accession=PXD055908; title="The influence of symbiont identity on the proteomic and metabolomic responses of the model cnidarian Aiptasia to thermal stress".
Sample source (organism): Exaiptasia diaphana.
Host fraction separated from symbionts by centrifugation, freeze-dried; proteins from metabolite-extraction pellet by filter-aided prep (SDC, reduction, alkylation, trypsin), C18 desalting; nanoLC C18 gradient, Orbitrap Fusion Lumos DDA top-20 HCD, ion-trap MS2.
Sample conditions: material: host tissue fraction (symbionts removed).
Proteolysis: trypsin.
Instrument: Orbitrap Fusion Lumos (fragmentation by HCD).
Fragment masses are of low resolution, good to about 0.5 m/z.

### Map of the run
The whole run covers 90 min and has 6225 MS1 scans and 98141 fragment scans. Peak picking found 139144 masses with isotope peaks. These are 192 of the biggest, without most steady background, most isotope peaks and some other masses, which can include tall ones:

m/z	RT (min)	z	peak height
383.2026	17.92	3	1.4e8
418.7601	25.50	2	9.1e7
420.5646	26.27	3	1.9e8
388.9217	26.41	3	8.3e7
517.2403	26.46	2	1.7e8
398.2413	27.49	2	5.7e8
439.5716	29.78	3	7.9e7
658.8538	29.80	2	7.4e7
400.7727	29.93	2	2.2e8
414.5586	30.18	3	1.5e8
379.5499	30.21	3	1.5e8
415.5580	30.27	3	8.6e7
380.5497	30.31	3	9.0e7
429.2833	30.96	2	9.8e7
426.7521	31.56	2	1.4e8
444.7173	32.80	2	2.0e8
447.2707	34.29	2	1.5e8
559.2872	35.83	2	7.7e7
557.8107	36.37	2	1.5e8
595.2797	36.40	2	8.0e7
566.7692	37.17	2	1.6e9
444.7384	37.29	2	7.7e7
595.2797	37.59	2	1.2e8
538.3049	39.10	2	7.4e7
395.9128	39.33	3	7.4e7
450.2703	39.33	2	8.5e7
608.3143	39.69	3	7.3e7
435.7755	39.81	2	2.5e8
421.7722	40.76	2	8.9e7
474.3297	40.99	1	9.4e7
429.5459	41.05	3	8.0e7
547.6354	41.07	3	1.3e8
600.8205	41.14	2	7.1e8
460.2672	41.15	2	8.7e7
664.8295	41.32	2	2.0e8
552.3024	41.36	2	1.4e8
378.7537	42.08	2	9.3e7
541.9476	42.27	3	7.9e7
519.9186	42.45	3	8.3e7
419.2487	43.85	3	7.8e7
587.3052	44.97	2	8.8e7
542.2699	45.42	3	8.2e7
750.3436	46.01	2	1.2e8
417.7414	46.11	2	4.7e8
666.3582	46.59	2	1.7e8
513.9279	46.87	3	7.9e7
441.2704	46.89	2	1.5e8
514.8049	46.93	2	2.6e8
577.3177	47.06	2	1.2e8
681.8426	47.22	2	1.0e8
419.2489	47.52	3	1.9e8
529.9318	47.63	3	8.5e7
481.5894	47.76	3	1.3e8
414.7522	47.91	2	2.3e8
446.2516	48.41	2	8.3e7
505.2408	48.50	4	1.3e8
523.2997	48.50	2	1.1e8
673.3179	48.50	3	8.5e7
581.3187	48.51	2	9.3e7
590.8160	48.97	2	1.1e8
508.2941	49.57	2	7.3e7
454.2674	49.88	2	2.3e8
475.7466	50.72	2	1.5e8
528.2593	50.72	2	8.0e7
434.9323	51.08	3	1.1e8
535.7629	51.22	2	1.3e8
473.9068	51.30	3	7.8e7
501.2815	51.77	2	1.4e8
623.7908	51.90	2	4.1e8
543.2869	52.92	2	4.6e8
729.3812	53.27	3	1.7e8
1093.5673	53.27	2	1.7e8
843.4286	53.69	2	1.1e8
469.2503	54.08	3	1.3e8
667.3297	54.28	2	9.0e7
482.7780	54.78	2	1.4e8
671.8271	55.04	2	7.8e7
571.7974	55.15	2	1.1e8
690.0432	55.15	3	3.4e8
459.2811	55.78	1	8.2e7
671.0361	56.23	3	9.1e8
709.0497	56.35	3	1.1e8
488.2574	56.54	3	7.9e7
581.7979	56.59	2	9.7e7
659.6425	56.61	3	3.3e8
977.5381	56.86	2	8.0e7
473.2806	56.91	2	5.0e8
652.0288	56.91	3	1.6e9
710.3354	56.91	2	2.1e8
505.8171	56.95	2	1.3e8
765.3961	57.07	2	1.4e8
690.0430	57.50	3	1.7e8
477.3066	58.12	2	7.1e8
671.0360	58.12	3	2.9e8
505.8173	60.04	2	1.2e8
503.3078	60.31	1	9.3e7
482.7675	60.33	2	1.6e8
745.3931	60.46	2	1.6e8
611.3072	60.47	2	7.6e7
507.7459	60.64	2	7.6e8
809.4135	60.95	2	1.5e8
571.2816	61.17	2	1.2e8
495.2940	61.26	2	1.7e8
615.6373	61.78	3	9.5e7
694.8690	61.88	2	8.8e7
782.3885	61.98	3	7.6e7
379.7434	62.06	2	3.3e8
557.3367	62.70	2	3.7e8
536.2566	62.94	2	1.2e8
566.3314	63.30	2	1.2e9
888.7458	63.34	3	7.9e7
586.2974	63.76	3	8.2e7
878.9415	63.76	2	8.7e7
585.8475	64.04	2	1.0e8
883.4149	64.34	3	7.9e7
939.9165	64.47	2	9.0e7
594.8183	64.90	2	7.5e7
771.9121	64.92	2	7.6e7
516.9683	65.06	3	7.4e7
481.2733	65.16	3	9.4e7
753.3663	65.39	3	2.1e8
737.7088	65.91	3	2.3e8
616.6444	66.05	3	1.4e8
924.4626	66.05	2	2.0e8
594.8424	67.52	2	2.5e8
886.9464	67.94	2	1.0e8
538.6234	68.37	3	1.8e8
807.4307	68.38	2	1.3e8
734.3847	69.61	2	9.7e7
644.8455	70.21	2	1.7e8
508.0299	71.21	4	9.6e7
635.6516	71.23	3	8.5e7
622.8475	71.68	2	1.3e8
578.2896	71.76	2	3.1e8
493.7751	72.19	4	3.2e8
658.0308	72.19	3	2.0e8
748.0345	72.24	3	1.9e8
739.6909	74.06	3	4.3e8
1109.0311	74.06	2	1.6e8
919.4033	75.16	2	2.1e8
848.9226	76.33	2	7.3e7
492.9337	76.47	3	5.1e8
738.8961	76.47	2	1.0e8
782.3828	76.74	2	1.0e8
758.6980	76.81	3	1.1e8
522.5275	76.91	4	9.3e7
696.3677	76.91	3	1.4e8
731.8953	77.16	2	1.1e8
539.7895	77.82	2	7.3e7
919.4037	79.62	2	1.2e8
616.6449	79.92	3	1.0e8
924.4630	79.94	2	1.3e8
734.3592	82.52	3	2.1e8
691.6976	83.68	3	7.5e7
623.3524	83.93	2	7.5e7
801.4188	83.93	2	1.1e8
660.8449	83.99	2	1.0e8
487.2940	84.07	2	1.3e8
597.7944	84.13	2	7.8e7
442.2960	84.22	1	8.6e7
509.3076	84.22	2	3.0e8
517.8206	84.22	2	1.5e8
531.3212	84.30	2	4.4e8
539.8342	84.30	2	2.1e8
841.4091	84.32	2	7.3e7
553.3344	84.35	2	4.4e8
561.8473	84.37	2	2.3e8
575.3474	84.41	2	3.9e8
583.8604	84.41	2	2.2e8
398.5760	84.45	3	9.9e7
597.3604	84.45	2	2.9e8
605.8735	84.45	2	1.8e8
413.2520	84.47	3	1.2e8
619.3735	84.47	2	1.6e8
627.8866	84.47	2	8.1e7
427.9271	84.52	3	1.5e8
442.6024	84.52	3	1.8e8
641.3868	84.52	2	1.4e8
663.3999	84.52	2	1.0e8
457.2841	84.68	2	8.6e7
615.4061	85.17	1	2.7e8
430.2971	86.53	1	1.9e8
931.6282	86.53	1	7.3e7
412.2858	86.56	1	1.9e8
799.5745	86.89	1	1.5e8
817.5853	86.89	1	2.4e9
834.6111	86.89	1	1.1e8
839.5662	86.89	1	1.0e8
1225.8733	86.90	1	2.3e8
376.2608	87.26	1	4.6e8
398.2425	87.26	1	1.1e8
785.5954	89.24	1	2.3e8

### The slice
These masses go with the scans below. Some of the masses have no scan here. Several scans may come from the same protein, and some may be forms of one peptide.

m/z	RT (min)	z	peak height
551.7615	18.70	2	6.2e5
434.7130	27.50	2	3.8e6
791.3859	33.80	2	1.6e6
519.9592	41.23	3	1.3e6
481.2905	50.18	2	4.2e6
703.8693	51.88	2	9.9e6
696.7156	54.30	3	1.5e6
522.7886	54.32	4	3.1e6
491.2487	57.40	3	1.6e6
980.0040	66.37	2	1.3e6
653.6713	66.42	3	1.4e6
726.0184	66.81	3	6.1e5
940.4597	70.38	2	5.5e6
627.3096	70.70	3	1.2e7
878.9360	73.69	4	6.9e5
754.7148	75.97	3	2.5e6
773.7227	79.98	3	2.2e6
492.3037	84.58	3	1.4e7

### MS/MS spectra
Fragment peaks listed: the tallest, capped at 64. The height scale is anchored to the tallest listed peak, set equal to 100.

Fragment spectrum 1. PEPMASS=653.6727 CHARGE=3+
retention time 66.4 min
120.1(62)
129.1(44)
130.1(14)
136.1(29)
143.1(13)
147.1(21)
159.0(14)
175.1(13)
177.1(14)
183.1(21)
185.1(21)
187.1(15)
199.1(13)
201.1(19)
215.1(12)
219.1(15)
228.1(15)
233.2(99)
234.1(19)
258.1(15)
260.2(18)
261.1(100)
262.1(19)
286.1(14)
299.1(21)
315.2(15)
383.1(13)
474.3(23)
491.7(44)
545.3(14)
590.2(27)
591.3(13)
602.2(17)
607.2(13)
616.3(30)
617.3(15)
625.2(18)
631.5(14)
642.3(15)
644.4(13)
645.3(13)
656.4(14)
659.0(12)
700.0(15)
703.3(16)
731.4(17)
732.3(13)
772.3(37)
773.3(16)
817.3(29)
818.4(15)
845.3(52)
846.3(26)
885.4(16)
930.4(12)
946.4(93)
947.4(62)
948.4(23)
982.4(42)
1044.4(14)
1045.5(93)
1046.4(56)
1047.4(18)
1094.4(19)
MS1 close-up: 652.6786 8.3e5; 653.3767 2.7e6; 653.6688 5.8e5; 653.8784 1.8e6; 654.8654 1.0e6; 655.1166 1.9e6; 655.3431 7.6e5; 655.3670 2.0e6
Explained peaks:
147.1  y1
590.2  y5
703.3  y6
817.3  y7
930.4  y8
1044.4  y9
642.3  b6
129.1  y1-H2O
258.1  y2-H2O
625.2  b6-NH3
591.3  y5 13C
818.4  y7 13C
Shortlist:
  QGNIQTIC(cam)NLNINLSEK (probable)

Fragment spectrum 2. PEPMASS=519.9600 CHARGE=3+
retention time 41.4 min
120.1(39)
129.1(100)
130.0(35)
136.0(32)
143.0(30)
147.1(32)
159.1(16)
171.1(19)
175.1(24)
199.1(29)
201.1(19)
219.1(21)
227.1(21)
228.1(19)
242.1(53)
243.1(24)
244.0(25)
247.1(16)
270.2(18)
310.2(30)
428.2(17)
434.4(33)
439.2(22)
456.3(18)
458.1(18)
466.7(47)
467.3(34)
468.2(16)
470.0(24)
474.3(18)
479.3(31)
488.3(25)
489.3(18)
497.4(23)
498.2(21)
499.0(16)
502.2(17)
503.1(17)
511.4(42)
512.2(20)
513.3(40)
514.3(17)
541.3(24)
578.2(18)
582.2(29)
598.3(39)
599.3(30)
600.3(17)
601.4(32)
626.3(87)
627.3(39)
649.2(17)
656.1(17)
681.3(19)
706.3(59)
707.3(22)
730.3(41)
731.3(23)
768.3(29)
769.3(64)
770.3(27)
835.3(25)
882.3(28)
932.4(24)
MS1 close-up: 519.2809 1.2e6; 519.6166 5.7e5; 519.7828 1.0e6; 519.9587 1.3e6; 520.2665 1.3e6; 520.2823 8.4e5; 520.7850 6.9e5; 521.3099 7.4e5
Explained peaks:
147.1  y1
479.3  y5
578.2  y6
649.2  y7
835.3  y9
932.4  y10
466.7  y10(2+)
513.3  b4
626.3  b5
656.1  b13(2+)
129.1  a1 or y1-H2O
706.3  y8 or b14(2+)
514.3  b4 13C
Shortlist:
  (cam)-VRVTIPEGAVSSGTK (likely)

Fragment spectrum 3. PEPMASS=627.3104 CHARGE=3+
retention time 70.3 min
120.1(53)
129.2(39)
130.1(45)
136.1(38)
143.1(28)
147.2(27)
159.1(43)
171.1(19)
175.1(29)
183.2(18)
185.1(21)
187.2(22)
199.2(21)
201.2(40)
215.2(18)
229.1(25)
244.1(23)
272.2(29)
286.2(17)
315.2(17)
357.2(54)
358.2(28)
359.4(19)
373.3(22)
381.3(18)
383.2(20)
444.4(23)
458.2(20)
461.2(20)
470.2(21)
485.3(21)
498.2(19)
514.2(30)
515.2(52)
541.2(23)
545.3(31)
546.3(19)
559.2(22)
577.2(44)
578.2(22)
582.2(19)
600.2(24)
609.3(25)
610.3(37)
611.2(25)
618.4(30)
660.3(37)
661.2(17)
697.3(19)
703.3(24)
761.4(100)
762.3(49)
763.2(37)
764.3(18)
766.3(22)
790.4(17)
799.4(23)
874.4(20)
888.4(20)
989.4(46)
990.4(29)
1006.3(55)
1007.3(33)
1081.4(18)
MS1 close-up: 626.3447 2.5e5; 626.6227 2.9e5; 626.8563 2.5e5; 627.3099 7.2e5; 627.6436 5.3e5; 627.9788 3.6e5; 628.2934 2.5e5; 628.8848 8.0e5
Explained peaks:
147.2  y1
357.2  y3
458.2  y4
545.3  y5
660.3  y6
761.4  y7
381.3  y7(2+)
989.4  y9
199.2  b2
286.2  b3
577.2  b5
1006.3  b8
171.1  a2
559.2  y10(2+) or b5-H2O
874.4  y8 or b7-NH3
136.1  imm(Y)
159.1  imm(W)
578.2  b5 13C
661.2  y6 13C
990.4  y9 13C
1007.3  b8 13C
Shortlist:
  TPSYQWQDITDSTPLK (confident)

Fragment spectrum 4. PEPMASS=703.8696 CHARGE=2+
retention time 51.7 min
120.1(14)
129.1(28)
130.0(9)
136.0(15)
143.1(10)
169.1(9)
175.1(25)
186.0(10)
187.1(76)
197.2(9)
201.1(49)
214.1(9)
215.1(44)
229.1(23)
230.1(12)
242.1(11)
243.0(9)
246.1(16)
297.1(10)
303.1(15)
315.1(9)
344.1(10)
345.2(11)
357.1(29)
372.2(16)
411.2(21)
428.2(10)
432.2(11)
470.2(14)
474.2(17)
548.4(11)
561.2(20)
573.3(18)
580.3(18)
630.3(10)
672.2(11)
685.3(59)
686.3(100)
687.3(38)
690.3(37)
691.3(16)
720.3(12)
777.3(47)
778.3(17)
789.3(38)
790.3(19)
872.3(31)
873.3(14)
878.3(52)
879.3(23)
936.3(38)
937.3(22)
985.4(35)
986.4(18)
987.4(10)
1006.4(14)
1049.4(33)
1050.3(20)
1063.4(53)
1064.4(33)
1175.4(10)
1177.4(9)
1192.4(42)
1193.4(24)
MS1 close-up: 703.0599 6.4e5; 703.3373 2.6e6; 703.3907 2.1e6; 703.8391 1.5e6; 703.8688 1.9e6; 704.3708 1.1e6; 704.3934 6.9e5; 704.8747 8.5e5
Explained peaks:
175.1  y1
246.1  y2
345.2  y3
474.2  y4
573.3  y5
720.3  y6
777.3  y7
878.3  y8
1006.4  y9
1063.4  y10
1192.4  y11
215.1  b2
344.1  b3
630.3  b6
229.1  y2-NH3
197.2  b2-H2O
187.1  a2
120.1  imm(F)
778.3  y7 13C
879.3  y8 13C
1064.4  y10 13C
1193.4  y11 13C
Shortlist:
  TLEGQTGFVEVAR (confident)

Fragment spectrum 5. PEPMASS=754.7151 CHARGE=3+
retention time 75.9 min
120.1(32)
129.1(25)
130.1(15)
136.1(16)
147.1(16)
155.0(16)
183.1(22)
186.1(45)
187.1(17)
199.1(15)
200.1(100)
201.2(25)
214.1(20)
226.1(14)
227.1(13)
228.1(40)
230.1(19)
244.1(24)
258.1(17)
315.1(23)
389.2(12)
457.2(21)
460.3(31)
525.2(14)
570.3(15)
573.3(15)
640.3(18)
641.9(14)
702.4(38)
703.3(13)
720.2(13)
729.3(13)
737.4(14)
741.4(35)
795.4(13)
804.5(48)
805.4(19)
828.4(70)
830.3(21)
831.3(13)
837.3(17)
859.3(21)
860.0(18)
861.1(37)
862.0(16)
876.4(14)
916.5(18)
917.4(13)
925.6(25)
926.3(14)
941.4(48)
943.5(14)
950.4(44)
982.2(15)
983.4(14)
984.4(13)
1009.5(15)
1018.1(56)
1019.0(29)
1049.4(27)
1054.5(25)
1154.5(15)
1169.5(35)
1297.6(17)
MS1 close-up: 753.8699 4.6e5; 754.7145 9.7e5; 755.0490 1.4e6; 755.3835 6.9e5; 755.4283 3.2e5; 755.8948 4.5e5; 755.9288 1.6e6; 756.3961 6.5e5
Explained peaks:
147.1  y1
389.2  y3
460.3  y4
573.3  y5
702.4  y6
830.3  y7
943.5  y8
804.5  y14(2+)
861.1  y15(2+)
1018.1  y18(2+)
228.1  b2
859.3  b8
258.1  y2-NH3
1054.5  y9-H2O
525.2  b5-NH3
200.1  a2
925.6  y16(2+) or y8-H2O
120.1  imm(F)
703.3  y6 13C
831.3  y7 13C
Shortlist:
  NLGQELGFTDDELQEIANKK (confident)

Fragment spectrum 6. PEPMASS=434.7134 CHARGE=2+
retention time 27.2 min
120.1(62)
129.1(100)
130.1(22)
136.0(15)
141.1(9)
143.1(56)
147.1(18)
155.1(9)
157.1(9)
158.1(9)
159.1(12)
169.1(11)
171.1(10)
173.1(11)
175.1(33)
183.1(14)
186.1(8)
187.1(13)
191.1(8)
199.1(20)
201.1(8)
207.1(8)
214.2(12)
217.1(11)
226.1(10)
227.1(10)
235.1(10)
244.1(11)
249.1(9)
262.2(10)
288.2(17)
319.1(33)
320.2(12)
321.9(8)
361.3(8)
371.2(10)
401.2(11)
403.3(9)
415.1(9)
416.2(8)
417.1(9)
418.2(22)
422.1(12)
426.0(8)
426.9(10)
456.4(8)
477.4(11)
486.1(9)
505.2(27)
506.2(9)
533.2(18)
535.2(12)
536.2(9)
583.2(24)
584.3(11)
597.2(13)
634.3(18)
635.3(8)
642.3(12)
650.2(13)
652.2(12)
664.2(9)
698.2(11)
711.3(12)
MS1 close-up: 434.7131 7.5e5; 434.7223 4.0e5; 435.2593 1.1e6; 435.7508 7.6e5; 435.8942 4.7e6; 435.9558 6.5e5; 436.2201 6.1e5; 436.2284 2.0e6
Explained peaks:
175.1  y1
262.2  y2
319.1  y3
418.2  y4
505.2  y5
652.2  y6
217.1  b2
157.1  y1-H2O
199.1  b2-H2O
120.1  imm(F)
506.2  y5 13C
Shortlist:
  ESFSVGSR (probable)

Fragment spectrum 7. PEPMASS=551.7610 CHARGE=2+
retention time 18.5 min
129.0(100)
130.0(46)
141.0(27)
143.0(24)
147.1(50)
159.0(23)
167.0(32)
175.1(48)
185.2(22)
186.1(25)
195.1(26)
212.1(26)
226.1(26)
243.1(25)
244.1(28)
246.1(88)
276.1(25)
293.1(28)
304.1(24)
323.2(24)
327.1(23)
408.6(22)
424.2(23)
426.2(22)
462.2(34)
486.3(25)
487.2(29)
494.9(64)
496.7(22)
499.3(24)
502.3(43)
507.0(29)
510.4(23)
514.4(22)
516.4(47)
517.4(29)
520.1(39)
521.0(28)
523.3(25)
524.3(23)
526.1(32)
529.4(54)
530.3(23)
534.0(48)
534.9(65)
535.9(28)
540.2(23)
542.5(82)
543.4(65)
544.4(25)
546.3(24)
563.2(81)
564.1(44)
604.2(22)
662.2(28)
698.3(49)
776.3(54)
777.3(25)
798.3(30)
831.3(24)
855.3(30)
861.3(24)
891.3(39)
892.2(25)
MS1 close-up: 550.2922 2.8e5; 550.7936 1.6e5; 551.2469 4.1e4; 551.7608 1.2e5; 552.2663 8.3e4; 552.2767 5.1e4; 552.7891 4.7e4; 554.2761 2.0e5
Explained peaks:
175.1  y1
246.1  y2
462.2  y4
563.2  y5
662.2  y6
776.3  y7
891.3  y8
494.9  y9(2+)
212.1  b2
327.1  b3
540.2  b5
195.1  b2-NH3
424.2  b4-NH3
523.3  b5-NH3
542.5  p-H2O(2+)
777.3  y7 13C
892.2  y8 13C
Shortlist:
  NPDNVTTDAR (confident)

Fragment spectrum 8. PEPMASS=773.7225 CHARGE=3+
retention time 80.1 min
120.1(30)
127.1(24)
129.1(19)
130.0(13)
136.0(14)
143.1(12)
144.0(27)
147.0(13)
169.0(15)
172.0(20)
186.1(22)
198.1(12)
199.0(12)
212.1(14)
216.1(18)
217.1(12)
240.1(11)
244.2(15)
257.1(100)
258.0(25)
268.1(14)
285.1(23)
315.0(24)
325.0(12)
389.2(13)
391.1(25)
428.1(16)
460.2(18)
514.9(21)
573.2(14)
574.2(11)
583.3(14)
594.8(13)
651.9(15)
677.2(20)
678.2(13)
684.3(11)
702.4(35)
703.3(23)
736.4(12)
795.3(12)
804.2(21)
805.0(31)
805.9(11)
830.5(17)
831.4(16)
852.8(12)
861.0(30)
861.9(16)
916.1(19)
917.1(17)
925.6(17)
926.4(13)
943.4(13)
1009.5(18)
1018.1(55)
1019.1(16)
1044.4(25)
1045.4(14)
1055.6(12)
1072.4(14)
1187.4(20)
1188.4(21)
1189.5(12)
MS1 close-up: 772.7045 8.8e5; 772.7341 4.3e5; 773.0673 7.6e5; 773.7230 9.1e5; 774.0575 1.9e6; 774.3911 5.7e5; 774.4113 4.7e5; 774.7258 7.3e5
Relative to scan 5, the neutral mass is about 57.02 Da heavier. Shared peaks include that scan's y3, y4, y5, y7, y8, y14(2+), y15(2+) and y18(2+). Shifted by that mass: that scan's b2 to 285.1.
Explained peaks:
147.0  y1
389.2  y3
460.2  y4
573.2  y5
830.5  y7
943.4  y8
1072.4  y9
1187.4  y10
594.8  y10(2+)
651.9  y11(2+)
804.2  y14(2+)
861.0  y15(2+)
925.6  y16(2+)
1018.1  y18(2+)
172.0  b1
285.1  b2
1055.6  y9-NH3
268.1  b2-NH3
325.0  b3-NH3
736.4  b13-H2O(2+)
144.0  a1
257.1  a2 or y2-H2O
684.3  y6-H2O or a6
702.4  y6 or y12(2+)
120.1  imm(F)
Shortlist:
  (cam)-NLGQELGFTDDELQEIANKK (likely)

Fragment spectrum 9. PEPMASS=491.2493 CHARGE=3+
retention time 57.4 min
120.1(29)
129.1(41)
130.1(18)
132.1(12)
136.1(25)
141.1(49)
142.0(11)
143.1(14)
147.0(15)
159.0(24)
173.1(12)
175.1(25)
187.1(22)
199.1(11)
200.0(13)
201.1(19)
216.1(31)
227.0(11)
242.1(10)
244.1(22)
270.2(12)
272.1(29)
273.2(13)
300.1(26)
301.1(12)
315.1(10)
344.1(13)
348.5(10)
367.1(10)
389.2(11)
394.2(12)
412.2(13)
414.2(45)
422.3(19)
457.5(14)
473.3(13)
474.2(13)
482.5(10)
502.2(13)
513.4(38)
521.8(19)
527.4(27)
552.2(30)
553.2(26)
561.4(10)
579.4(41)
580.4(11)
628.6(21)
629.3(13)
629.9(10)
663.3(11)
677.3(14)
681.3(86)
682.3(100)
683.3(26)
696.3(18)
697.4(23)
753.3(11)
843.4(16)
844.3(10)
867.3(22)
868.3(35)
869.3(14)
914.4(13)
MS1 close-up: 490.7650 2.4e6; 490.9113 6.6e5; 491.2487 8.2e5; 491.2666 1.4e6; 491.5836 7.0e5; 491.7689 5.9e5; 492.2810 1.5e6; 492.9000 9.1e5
Explained peaks:
175.1  y1
502.2  y4
696.3  y5
843.4  y6
422.3  y6(2+)
914.4  y7
521.8  y8(2+)
579.4  y9(2+)
216.1  b2
629.3  b6
199.1  b2-NH3
412.2  b4-H2O
315.1  b3 or b6(2+)
120.1  imm(F)
844.3  y6 13C
Shortlist:
  TNVDQAFH(cam)DLVR (likely)

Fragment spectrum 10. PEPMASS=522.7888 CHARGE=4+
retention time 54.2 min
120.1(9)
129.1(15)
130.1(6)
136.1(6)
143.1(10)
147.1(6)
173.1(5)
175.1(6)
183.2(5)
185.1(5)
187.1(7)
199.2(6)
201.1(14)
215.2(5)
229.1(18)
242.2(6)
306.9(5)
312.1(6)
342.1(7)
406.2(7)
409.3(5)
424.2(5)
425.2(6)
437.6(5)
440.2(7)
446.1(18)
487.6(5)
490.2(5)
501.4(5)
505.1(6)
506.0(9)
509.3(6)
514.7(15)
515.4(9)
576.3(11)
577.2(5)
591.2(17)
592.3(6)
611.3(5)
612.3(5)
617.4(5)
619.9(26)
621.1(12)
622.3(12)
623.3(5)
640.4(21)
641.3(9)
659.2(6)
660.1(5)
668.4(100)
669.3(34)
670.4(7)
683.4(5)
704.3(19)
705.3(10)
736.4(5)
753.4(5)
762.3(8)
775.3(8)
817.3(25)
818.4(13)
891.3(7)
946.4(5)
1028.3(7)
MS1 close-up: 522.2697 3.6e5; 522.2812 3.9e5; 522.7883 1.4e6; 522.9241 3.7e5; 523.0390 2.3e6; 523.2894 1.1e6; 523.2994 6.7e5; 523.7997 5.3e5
Explained peaks:
175.1  y1
406.2  y3
576.3  y5
705.3  y6
762.3  y7
891.3  y8
514.7  y9(2+)
619.9  y11(2+)
668.4  y12(2+)
201.1  b2
640.4  b6
183.2  b2-H2O
409.3  b4-NH3
509.3  b5-H2O
622.3  b6-H2O
173.1  a2
446.1  y12(3+) or y8(2+)
577.2  y5 13C
623.3  b6-H2O 13C
641.3  b6 13C
Shortlist:
  LSKPTLLPPIHEGEGLAC(cam)R (confident)

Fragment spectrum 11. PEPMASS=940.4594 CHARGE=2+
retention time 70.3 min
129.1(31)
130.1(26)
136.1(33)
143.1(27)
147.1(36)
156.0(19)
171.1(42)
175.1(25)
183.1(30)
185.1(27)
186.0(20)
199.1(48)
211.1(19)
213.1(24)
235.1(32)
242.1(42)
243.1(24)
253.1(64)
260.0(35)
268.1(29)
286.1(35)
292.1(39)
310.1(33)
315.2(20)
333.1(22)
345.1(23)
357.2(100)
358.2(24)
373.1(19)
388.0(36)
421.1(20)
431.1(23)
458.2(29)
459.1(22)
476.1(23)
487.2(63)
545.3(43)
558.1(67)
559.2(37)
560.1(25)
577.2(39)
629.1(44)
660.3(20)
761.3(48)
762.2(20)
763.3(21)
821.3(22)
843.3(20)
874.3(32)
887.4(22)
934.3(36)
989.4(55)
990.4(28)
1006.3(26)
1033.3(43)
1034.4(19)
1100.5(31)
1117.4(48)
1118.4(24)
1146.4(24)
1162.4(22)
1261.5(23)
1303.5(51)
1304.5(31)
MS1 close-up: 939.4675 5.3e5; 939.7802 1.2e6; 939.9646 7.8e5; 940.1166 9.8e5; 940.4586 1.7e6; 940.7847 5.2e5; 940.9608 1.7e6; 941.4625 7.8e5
Same neutral mass as scan 3, in a different charge state and at about the same time. The peaks in common include that scan's b8, y1, y3, y4, y5, y6, y7 and y9.
Explained peaks:
147.1  y1
260.0  y2
357.2  y3
458.2  y4
545.3  y5
660.3  y6
761.3  y7
874.3  y8
989.4  y9
1117.4  y10
1303.5  y11
199.1  b2
286.1  b3
577.2  b5
763.3  b6
1006.3  b8
129.1  y1-H2O
242.1  y2-H2O
268.1  b3-H2O
431.1  b4-H2O
171.1  a2
421.1  a4
136.1  imm(Y)
358.2  y3 13C
762.2  y7 13C
990.4  y9 13C
1118.4  y10 13C
1304.5  y11 13C
Shortlist:
  TPSYQWQDITDSTPLK (confident)

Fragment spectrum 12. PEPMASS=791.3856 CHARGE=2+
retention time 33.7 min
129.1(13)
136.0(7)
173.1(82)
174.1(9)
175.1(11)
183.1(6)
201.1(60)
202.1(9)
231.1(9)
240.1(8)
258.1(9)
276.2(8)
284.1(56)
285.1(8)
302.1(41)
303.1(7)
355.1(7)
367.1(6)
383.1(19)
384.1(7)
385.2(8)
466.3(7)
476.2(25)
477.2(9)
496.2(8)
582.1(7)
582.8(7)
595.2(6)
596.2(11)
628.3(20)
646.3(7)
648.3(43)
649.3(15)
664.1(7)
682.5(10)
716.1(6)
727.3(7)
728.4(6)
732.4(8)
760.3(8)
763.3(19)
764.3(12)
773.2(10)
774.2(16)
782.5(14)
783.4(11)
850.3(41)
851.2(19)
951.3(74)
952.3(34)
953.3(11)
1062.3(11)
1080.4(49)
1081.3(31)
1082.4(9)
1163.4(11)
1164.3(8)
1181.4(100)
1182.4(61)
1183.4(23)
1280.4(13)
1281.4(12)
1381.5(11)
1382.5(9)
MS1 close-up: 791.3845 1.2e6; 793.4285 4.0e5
Explained peaks:
175.1  y1
276.2  y2
476.2  y4
648.3  y6
763.3  y7
850.3  y8
951.3  y9
1080.4  y10
1181.4  y11
1280.4  y12
1381.5  y13
201.1  b2
302.1  b3
732.4  b7
258.1  y2-H2O
1062.3  y10-H2O
1163.4  y11-H2O
582.1  y11-H2O(2+)
183.1  b2-H2O
284.1  b3-H2O
383.1  b4-H2O
173.1  a2
782.5  p-H2O(2+)
477.2  y4 13C
649.3  y6 13C
851.2  y8 13C
952.3  y9 13C
1081.3  y10 13C
1182.4  y11 13C
1281.4  y12 13C
1382.5  y13 13C
Shortlist:
  TVTVTETSDGDTVTR (confident)

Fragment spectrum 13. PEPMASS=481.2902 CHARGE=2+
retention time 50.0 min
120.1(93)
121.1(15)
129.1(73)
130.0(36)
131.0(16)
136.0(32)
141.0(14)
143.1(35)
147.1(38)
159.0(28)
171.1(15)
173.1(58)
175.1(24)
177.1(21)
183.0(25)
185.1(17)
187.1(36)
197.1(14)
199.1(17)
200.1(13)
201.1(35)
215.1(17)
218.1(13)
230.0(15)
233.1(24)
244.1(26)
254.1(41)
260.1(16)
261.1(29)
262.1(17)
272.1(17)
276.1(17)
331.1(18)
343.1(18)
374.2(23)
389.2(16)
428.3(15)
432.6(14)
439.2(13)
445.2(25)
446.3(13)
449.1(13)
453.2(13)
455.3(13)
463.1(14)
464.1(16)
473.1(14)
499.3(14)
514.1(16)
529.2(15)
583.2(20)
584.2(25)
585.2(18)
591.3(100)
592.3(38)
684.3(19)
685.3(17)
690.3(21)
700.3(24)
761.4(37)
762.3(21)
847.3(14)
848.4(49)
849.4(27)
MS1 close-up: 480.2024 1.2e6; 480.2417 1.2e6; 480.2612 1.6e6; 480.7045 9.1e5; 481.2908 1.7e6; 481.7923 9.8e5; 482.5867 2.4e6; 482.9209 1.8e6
Explained peaks:
147.1  y1
218.1  y2
331.1  y3
591.3  y5
690.3  y6
761.4  y7
848.4  y8
201.1  b2
272.1  b3
129.1  y1-H2O
183.0  b2-H2O
254.1  b3-H2O
173.1  a2
244.1  a3
136.0  imm(Y)
592.3  y5 13C
762.3  y7 13C
849.4  y8 13C
Shortlist:
  LSAVPYLAK (confident)

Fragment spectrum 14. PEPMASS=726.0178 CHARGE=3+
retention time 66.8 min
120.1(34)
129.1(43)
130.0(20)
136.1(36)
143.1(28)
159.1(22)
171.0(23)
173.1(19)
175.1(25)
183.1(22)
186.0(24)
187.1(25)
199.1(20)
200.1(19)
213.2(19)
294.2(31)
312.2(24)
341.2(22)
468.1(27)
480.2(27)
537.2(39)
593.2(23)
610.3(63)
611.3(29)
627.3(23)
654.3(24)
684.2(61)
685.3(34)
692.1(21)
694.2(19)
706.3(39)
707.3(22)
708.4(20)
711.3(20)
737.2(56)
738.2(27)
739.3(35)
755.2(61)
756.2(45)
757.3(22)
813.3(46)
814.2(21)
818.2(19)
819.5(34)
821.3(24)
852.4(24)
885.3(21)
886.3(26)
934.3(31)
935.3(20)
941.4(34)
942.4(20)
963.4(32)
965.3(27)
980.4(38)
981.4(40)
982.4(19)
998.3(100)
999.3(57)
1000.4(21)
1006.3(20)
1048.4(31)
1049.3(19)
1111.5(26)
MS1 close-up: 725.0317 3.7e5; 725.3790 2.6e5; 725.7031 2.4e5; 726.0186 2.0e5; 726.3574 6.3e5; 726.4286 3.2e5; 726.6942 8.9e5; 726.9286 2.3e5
Explained peaks:
175.1  y1
480.2  y4
627.3  y5
885.3  y7
171.0  b2
183.1  b3(2+)
593.2  b5
706.3  b6
819.5  b7
934.3  b8
711.3  b13(2+)
143.1  a2
120.1  imm(F)
707.3  b6 13C
935.3  b8 13C
Shortlist:
  VAH(cam)LDILDTAGQEEFSAM(ox)R (likely)
  VAHLD(cam)ILDTAGQEEFSAM(ox)R (unlikely)
The fragments leave the site open.

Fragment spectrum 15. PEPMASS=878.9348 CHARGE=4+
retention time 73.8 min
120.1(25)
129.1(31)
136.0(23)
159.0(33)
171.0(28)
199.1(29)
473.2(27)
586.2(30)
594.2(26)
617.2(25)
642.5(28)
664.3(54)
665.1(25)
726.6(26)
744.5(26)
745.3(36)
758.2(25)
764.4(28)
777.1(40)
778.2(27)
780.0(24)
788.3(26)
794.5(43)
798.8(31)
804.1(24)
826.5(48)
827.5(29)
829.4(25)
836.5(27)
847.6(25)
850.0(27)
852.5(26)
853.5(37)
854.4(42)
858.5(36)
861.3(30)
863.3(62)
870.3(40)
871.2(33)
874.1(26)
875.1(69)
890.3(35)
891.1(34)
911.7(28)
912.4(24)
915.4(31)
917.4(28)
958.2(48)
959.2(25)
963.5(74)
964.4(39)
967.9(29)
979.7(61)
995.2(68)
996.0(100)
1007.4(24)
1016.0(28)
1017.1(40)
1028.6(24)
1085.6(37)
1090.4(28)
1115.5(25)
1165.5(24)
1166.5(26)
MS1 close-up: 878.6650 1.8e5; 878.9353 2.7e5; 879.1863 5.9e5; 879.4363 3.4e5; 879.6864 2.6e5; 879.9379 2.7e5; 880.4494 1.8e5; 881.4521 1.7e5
Explained peaks:
726.6  y6
777.1  y14(2+)
826.5  y15(2+)
890.3  y16(2+)
594.2  y16(3+)
996.0  y18(2+)
664.3  y18(3+)
798.8  y22(3+)
836.5  y23(3+)
979.7  y26(3+)
199.1  b2
745.3  b6-H2O
858.5  b15-H2O(2+)
171.0  a2
120.1  imm(F)
136.0  imm(Y)
159.0  imm(W)
Shortlist:
  TPSYQWQDITDSTPLKVM(ox)GDSATFTINRPAR (probable)

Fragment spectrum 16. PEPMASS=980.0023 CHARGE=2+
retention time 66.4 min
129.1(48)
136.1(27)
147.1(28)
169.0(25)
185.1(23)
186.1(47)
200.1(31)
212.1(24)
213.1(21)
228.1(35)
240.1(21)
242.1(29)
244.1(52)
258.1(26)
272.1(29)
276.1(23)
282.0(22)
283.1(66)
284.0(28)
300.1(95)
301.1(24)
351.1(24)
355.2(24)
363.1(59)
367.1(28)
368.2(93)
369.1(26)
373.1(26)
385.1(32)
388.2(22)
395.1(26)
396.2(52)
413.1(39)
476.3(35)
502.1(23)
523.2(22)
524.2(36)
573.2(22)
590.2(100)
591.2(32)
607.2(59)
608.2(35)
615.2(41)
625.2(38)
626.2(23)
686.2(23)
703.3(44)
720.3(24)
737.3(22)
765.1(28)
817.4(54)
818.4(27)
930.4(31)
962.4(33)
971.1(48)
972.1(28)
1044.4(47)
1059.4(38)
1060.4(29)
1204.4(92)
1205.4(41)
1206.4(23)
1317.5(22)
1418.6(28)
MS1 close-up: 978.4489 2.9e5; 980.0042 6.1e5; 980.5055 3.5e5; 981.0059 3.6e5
Same neutral mass as scan 1, at another charge and at about the same time. The peaks in common include that scan's y1, y5, y6, y7, y8 and y9.
Explained peaks:
147.1  y1
276.1  y2
363.1  y3
476.3  y4
590.2  y5
703.3  y6
817.4  y7
930.4  y8
1044.4  y9
1204.4  y10
1317.5  y11
1418.6  y12
186.1  b2
300.1  b3
413.1  b4
129.1  y1-H2O
258.1  y2-H2O
573.2  y5-NH3
686.2  y6-NH3
169.0  b2-NH3
282.0  b3-H2O
283.1  b3-NH3
395.1  b4-H2O
396.2  b4-NH3
523.2  b5-H2O
524.2  b5-NH3
625.2  b6-NH3
737.3  b7-H2O
272.1  a3
971.1  p-H2O(2+)
591.2  y5 13C
818.4  y7 13C
1205.4  y10 13C
Shortlist:
  QGNIQTIC(cam)NLNINLSEK (confident)

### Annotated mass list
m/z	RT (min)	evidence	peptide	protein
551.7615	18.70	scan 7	NPDNVTTDAR	Ankyrin (A0A913WWW2)
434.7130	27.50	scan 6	ESFSVGSR	Ankyrin (A0A913WWW2)
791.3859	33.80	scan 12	TVTVTETSDGDTVTR	Ankyrin (A0A913WWW2)
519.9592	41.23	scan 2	(cam)-VRVTIPEGAVSSGTK (uncertain)	Ankyrin (A0A913WWW2), if the peptide is right
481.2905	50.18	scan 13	LSAVPYLAK	Ankyrin (A0A913WWW2)
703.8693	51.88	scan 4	TLEGQTGFVEVAR	Ankyrin (A0A913WWW2)
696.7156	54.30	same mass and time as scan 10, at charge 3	LSKPTLLPPIHEGEGLAC(cam)R	Ankyrin (A0A913WWW2)
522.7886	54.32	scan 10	LSKPTLLPPIHEGEGLAC(cam)R	Ankyrin (A0A913WWW2)
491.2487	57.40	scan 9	TNVDQAFH(cam)DLVR (uncertain)	Uncharacterized protein (A0A913XRC4), if the peptide is right
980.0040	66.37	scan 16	QGNIQTIC(cam)NLNINLSEK	Ankyrin (A0A913WWW2)
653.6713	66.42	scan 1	QGNIQTIC(cam)NLNINLSEK	Ankyrin (A0A913WWW2)
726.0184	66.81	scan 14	VAH(cam)LDILDTAGQEEFSAM(ox)R (uncertain)	Uncharacterized protein (A0A913XRC4), if the peptide is right
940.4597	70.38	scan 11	TPSYQWQDITDSTPLK	Ankyrin (A0A913WWW2)
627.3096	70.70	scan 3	TPSYQWQDITDSTPLK	Ankyrin (A0A913WWW2)
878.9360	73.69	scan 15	TPSYQWQDITDSTPLKVM(ox)GDSATFTINRPAR	Ankyrin (A0A913WWW2)
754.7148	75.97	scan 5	NLGQELGFTDDELQEIANKK	Ankyrin (A0A913WWW2)
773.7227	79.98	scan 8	(cam)-NLGQELGFTDDELQEIANKK (uncertain)	Ankyrin (A0A913WWW2), if the peptide is right
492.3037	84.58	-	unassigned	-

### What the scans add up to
- Scans 1, 3, 4, 5, 6, 7, 10, 11, 12, 13, 15 and 16: 10 peptides of Ankyrin (A0A913WWW2). These scans cover residues 994-1012, 1105-1112, 1213-1243, 1251-1260, 1266-1274, 1303-1315, 1383-1399, 1428-1447 and 1595-1609 of its 1657 residues. Scans 2 and 8 may belong here too.